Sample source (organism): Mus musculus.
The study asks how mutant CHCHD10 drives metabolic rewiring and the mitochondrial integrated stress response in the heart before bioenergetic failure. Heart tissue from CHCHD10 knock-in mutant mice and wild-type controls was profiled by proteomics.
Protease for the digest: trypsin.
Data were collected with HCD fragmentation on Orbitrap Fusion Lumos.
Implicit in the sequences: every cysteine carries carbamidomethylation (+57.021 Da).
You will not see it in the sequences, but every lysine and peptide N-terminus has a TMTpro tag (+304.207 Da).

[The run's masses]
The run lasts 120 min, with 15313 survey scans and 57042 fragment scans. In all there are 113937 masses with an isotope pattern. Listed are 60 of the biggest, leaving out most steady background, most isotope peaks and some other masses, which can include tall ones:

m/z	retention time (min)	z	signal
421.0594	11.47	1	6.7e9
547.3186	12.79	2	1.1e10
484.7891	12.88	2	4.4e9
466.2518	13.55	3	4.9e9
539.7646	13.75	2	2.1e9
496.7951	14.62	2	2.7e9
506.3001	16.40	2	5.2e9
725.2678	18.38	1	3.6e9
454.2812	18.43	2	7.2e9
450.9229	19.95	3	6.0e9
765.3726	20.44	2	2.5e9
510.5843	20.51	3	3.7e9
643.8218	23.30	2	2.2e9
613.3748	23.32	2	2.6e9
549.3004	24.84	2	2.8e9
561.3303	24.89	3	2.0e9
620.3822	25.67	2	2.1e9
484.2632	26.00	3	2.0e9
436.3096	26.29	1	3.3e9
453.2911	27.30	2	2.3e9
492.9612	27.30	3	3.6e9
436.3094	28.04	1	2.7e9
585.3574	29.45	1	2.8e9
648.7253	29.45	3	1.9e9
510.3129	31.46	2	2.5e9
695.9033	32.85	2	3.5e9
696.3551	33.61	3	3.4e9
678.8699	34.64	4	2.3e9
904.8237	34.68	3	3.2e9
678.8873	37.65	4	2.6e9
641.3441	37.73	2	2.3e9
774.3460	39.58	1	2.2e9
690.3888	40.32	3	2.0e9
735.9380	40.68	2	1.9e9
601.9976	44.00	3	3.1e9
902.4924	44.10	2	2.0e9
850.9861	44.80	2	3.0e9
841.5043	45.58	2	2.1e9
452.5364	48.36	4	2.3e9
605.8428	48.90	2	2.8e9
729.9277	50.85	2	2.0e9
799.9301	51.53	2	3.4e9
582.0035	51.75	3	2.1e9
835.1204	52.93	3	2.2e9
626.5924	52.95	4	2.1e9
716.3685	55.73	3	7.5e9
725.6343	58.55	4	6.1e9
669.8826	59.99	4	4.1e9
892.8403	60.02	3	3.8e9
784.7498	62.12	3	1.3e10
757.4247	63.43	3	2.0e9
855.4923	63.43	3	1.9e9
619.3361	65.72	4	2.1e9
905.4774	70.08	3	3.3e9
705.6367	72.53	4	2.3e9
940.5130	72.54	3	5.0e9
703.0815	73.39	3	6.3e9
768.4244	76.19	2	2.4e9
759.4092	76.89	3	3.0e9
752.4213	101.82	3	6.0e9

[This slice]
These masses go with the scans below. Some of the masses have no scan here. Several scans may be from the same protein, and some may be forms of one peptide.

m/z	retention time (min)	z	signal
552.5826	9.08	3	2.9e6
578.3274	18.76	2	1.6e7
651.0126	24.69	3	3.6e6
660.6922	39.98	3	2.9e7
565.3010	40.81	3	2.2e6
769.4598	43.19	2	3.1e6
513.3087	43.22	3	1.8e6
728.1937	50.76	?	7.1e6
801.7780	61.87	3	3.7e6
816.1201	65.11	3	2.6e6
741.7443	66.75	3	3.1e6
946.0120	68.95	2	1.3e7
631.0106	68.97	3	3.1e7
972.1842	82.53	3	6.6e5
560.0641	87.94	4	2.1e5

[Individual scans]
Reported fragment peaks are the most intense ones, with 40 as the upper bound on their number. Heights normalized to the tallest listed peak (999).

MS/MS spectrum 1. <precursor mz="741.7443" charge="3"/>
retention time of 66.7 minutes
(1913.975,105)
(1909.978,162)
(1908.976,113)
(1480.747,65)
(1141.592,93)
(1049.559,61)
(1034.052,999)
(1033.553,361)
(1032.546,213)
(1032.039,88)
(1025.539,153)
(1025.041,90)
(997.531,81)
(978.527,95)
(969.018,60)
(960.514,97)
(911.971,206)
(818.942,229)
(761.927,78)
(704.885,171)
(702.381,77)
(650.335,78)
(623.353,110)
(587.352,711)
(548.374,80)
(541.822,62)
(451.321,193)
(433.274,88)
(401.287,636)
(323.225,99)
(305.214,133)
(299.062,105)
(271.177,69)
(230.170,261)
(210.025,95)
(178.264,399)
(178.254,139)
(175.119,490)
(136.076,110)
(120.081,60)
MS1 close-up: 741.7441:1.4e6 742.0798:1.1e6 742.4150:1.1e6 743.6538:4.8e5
Call: SEEKYYIDADLLR, confident, 99%
Fragment assignments: [(136.076, "immonium Y"), (175.119, "y1"), (271.177, "y2-NH3"), (305.214, "cleaved tag"), (401.287, "y3"), (541.822, "b4²⁺"), (587.352, "y5"), (623.353, "b5²⁺"), (650.335, "b3"), (702.381, "y6"), (704.885, "b6²⁺"), (818.942, "b8²⁺"), (911.971, "b10²⁺"), (960.514, "y8-H2O"), (978.527, "y8"), (1141.592, "y9")]

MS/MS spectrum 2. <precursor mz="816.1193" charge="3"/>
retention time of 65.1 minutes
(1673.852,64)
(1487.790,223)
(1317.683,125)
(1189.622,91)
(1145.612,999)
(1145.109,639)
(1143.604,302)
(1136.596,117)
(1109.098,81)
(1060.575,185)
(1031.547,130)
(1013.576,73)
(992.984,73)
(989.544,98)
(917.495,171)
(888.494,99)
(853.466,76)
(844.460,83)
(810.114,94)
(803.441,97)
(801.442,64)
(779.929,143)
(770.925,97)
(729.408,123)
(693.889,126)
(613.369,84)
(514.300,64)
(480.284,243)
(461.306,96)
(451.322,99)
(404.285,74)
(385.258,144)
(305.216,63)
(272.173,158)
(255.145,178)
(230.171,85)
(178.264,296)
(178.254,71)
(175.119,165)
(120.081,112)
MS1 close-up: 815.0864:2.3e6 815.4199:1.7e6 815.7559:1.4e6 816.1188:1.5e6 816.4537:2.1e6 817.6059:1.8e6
Call: VVNRADAVQEATFQVELPR, confident, 99%
Fragment assignments: [(120.081, "immonium F"), (175.119, "y1"), (255.145, "y2-NH3"), (272.173, "y2"), (305.216, "cleaved tag"), (385.258, "y3"), (404.285, "b1"), (480.284, "b6²⁺"), (514.300, "y4"), (613.369, "y5"), (693.889, "b10²⁺"), (729.408, "b11²⁺"), (770.925, "b12-H2O²⁺"), (779.929, "b12²⁺"), (810.114, "precursor-H2O³⁺"), (844.460, "b13-H2O²⁺"), (853.466, "b13²⁺"), (888.494, "y7"), (917.495, "b14²⁺"), (989.544, "y8"), (1013.576, "b7-NH3"), (1031.547, "b16²⁺"), (1060.575, "y9"), (1189.622, "y10"), (1317.683, "y11"), (1487.790, "y13"), (1673.852, "y15")]

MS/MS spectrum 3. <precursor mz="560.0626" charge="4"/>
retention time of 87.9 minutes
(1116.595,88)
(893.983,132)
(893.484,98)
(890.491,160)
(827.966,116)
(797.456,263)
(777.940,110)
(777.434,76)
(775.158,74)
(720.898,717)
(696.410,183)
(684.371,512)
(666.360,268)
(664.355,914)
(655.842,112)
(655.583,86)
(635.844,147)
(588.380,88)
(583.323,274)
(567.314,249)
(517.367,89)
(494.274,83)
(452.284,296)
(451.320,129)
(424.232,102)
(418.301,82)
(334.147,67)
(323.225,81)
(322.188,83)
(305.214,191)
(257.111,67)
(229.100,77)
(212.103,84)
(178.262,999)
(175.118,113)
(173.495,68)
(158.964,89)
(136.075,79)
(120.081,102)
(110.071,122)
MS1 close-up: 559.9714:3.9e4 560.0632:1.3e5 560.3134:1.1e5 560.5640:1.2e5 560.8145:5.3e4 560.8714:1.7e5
Call: FMTLLGHSRPIWYVGR, confident, 99%
Fragment assignments: [(110.071, "immonium H"), (120.081, "immonium F"), (136.075, "immonium Y"), (175.118, "y1"), (305.214, "cleaved tag"), (424.232, "y10³⁺"), (452.284, "b1"), (494.274, "y4"), (567.314, "y9²⁺"), (583.323, "b2"), (635.844, "y10²⁺"), (655.842, "y11-NH3²⁺"), (664.355, "y11²⁺"), (666.360, "b3-H2O"), (684.371, "b3"), (720.898, "y12²⁺"), (777.434, "y13²⁺"), (777.940, "y13²⁺ M+1"), (797.456, "b4"), (827.966, "y14²⁺"), (890.491, "y7"), (893.484, "y15²⁺"), (893.983, "y15²⁺ M+1"), (1116.595, "y9-NH3")]

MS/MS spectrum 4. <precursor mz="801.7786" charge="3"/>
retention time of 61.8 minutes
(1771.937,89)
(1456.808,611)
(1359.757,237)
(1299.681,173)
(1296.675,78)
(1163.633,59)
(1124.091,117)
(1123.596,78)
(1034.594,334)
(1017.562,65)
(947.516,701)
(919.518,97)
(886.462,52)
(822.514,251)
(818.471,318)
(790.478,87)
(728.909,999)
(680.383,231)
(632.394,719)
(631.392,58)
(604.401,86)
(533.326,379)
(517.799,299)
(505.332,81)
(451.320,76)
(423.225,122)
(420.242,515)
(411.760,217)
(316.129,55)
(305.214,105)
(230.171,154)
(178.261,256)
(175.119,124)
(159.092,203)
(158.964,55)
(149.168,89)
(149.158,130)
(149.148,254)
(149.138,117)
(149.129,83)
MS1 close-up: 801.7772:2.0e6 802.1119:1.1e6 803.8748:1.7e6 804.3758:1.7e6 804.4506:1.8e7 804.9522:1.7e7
Call: DIVWEPPVEPDNTKR, confident, 99%
Fragment assignments: [(159.092, "immonium W"), (175.119, "y1"), (305.214, "cleaved tag"), (316.129, "internal WE"), (411.760, "y4²⁺"), (420.242, "b1"), (423.225, "internal EPPV"), (505.332, "a2"), (517.799, "y6²⁺"), (533.326, "b2"), (604.401, "a3"), (632.394, "b3"), (680.383, "y9²⁺"), (728.909, "y10²⁺"), (790.478, "a4"), (818.471, "b4"), (822.514, "y4"), (886.462, "y12²⁺"), (919.518, "a5"), (947.516, "b5"), (1017.562, "y6-NH3"), (1034.594, "y6"), (1163.633, "y7"), (1359.757, "y9"), (1456.808, "y10"), (1771.937, "y12")]

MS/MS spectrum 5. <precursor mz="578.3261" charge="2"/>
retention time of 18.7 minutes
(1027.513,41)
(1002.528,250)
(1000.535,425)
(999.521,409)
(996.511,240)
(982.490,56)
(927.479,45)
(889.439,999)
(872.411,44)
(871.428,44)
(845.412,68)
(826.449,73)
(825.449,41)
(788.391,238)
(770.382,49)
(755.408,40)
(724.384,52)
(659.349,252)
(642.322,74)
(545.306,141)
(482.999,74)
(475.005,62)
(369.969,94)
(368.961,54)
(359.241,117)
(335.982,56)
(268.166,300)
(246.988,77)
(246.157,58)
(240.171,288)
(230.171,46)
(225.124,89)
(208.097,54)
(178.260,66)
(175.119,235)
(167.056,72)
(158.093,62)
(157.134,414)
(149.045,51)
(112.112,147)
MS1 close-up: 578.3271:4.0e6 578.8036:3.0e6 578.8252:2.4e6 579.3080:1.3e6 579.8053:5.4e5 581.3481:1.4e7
Call: QYSAAVGR, probable, 90%
Fragment assignments: [(158.093, "y1-NH3"), (175.119, "y1"), (825.449, "b5")]

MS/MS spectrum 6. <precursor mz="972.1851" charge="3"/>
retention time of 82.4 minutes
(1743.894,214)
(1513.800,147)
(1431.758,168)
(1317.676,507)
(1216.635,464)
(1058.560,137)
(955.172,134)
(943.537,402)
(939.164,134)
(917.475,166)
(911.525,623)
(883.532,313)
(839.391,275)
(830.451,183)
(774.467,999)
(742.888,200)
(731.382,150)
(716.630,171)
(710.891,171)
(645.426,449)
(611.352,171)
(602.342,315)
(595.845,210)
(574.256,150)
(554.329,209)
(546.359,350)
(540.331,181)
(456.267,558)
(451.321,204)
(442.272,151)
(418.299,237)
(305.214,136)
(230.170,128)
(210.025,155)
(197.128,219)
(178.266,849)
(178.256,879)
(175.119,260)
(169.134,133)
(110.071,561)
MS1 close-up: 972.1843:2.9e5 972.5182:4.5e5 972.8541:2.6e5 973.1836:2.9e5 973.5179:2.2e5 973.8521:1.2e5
Call: LQVEHPVTEM(ox)ITGTDLVEWQLR, confident, 99%
Fragment assignments: [(110.071, "immonium H"), (169.134, "internal PV-CO"), (175.119, "y1"), (197.128, "internal PV"), (305.214, "cleaved tag"), (418.299, "b1"), (456.267, "b5²⁺"), (546.359, "b2"), (554.329, "b7²⁺"), (574.256, "internal PVTEM(ox)"), (595.845, "b8-H2O²⁺"), (602.342, "y4"), (645.426, "b3"), (731.382, "y5"), (742.888, "b10²⁺"), (774.467, "b4"), (830.451, "y6"), (883.532, "a5"), (911.525, "b5"), (943.537, "y7"), (1058.560, "y8"), (1216.635, "y10"), (1317.676, "y11"), (1513.800, "y13-CH4SO"), (1743.894, "y15-CH4SO")]

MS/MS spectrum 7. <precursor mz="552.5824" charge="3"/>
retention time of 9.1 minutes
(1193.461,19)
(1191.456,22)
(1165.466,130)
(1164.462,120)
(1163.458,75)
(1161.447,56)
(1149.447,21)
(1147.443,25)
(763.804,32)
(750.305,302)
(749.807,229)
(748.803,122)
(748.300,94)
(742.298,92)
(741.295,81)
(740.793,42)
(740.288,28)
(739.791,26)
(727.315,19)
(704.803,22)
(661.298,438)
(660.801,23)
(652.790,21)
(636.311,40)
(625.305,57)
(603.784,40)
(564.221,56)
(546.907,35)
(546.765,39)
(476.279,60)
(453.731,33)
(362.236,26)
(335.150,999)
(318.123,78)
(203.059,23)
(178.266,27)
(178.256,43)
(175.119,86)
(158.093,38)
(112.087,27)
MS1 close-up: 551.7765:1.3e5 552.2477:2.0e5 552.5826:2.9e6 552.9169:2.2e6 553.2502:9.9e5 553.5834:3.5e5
Call: GNCNRGENDCR, confident, 99%
Fragment assignments: [(112.087, "immonium R-NH3"), (158.093, "y1-NH3"), (175.119, "y1"), (318.123, "y2-NH3"), (335.150, "y2"), (362.236, "b1"), (453.731, "b5²⁺"), (476.279, "b2"), (546.765, "b7²⁺"), (546.907, "precursor-NH3³⁺"), (564.221, "y4"), (603.784, "b8²⁺"), (636.311, "b3"), (652.790, "b9-NH3²⁺"), (661.298, "b9²⁺")]

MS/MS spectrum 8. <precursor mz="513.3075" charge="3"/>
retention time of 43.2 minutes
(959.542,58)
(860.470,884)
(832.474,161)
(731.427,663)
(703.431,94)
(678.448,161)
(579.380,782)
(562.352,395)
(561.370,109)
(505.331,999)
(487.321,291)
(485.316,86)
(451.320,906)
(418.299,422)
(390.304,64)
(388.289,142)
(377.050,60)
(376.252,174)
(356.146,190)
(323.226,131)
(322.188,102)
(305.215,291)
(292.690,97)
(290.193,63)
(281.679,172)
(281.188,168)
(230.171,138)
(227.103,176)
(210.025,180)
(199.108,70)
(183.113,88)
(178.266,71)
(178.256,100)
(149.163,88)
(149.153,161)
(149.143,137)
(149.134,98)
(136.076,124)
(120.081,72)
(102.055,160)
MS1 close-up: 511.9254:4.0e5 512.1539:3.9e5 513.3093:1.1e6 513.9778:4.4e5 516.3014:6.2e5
Call: LSPEEVQK, confident, 99%
Fragment assignments: [(102.055, "immonium E"), (199.108, "internal PE-CO"), (227.103, "internal PE"), (281.679, "y2-NH3²⁺"), (290.193, "y2²⁺"), (305.215, "cleaved tag"), (356.146, "internal PEE"), (390.304, "a1"), (418.299, "b1"), (451.320, "y1"), (487.321, "b2-H2O"), (505.331, "b2"), (561.370, "y2-H2O"), (562.352, "y2-NH3"), (579.380, "y2"), (678.448, "y3"), (703.431, "a4"), (731.427, "b4"), (832.474, "a5"), (860.470, "b5"), (959.542, "b6")]

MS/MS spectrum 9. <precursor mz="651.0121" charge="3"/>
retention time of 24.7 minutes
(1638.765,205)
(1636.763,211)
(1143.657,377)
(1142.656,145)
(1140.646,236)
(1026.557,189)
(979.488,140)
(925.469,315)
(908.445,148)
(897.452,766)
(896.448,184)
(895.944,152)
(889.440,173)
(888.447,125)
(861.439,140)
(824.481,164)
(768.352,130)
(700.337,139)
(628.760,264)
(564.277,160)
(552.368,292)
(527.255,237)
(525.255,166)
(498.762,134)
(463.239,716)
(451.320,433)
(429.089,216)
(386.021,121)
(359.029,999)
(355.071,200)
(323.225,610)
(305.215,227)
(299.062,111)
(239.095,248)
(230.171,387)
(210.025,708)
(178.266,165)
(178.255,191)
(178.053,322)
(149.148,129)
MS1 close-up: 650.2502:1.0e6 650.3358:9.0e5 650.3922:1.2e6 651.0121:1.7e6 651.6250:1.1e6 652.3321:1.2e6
Call: ARDYDAMGSQTK, probable, 90%
Fragment assignments: [(305.215, "cleaved tag"), (451.320, "y1"), (463.239, "b5²⁺"), (498.762, "b6²⁺"), (552.368, "y2"), (564.277, "b7²⁺"), (700.337, "b10²⁺"), (824.481, "y5"), (908.445, "b5-NH3"), (925.469, "b5"), (979.488, "b6-NH3"), (1026.557, "y7")]

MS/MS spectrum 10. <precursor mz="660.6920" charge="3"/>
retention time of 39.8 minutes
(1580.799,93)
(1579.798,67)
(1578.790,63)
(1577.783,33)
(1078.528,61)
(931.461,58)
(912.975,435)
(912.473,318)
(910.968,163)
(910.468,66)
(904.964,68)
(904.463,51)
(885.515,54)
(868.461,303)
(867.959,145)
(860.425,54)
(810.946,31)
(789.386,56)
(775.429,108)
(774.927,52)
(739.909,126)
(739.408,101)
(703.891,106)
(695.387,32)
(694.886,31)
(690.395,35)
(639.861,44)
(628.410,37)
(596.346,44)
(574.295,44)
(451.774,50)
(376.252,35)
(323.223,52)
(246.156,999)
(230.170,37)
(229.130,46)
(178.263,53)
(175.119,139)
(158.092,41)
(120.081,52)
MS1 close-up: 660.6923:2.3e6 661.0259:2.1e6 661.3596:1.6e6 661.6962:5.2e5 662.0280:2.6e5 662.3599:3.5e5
Call: ALRQEFAASQAAADAR, confident, 99%
Fragment assignments: [(120.081, "immonium F"), (158.092, "y1-NH3"), (175.119, "y1"), (229.130, "y2-NH3"), (246.156, "y2"), (323.223, "b3²⁺"), (376.252, "b1"), (451.774, "b5²⁺"), (574.295, "y6"), (596.346, "b8²⁺"), (628.410, "b3-NH3"), (639.861, "b9²⁺"), (694.886, "b10-H2O²⁺"), (695.387, "b10-H2O²⁺ M+1"), (703.891, "b10²⁺"), (739.408, "b11²⁺"), (739.909, "b11²⁺ M+1"), (774.927, "b12²⁺"), (789.386, "y8"), (860.425, "y9"), (867.959, "b14²⁺"), (885.515, "b5-NH3"), (931.461, "y10"), (1078.528, "y11")]

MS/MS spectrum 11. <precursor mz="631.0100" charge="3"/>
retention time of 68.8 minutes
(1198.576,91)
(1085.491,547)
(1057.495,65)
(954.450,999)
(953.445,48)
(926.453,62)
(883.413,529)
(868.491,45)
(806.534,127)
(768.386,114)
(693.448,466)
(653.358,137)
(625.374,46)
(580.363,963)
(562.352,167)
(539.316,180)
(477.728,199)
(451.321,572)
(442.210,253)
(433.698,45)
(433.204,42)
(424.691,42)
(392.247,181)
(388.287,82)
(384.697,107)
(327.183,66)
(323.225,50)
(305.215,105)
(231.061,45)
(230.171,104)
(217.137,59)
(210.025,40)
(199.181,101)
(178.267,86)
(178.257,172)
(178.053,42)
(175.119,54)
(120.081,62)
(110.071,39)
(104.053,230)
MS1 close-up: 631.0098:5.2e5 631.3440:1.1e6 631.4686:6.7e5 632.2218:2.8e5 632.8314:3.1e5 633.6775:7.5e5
Call: SFNDDAMLIEK, confident, 99%
Fragment assignments: [(104.053, "immonium M"), (120.081, "immonium F"), (231.061, "internal DD"), (305.215, "cleaved tag"), (392.247, "b1"), (451.321, "y1"), (539.316, "b2"), (562.352, "y2-H2O"), (580.363, "y2"), (653.358, "b3"), (693.448, "y3"), (768.386, "b4"), (806.534, "y4"), (883.413, "b5"), (926.453, "a6"), (954.450, "b6"), (1057.495, "a7"), (1085.491, "b7"), (1198.576, "b8")]

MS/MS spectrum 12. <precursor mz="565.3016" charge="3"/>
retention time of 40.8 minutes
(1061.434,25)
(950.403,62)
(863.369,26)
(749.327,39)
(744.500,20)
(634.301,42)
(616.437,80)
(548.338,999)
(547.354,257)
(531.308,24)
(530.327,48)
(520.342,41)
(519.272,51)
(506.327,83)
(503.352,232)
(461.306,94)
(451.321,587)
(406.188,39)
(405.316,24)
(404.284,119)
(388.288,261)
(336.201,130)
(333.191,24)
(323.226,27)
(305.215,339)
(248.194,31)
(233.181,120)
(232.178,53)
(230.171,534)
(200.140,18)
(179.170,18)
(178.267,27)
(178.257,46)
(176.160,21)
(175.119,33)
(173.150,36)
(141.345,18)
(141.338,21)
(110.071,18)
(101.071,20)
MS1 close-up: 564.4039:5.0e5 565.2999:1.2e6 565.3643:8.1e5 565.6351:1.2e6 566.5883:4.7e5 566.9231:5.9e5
Call: VVIQSNDDIACR, confident, 99%
Fragment assignments: [(101.071, "immonium Q"), (175.119, "y1"), (305.215, "cleaved tag"), (404.284, "b1"), (406.188, "y3"), (503.352, "b2"), (519.272, "y4"), (616.437, "b3"), (634.301, "y5"), (744.500, "b4"), (749.327, "y6"), (863.369, "y7"), (950.403, "y8"), (1061.434, "y9-NH3")]

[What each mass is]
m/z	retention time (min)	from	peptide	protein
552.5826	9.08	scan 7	GNCNRGENDCR	Mbnl1
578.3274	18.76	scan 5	QYSAAVGR	Itih4
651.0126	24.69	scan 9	ARDYDAMGSQTK	Ruvbl2
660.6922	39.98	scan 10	ALRQEFAASQAAADAR	Pam16
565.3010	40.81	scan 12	VVIQSNDDIACR	Usp9x
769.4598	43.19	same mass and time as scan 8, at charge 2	LSPEEVQK	Pam16
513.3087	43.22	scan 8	LSPEEVQK	Pam16
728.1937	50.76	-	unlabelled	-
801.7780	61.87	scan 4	DIVWEPPVEPDNTKR	Itih4
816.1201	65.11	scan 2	VVNRADAVQEATFQVELPR	Itih4
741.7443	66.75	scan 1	SEEKYYIDADLLR	Nup54
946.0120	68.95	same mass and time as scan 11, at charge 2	SFNDDAMLIEK	Mccc1
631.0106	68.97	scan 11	SFNDDAMLIEK	Mccc1
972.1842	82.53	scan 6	LQVEHPVTEM(ox)ITGTDLVEWQLR	Mccc1
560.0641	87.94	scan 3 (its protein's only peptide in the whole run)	FMTLLGHSRPIWYVGR	Ogdhl (rests on one peptide)

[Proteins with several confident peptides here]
- Scans 2, 4 and 5: 3 peptides of Inter alpha-trypsin inhibitor, heavy chain 4 (Itih4, A6X935). These scans cover residues 57-75, 104-111 and 893-907 of its 942 residues.
- Scans 6 and 11: 2 peptides of Methylcrotonoyl-CoA carboxylase subunit alpha, mitochondrial (Mccc1, Q99MR8). These scans cover residues 234-244 and 336-357 of its 717 residues.
- Scans 8 and 10: 2 peptides of Mitochondrial import inner membrane translocase subunit TIM16 (Pam16, Q9CQV1). These scans cover residues 23-38 and 68-75 of its 125 residues.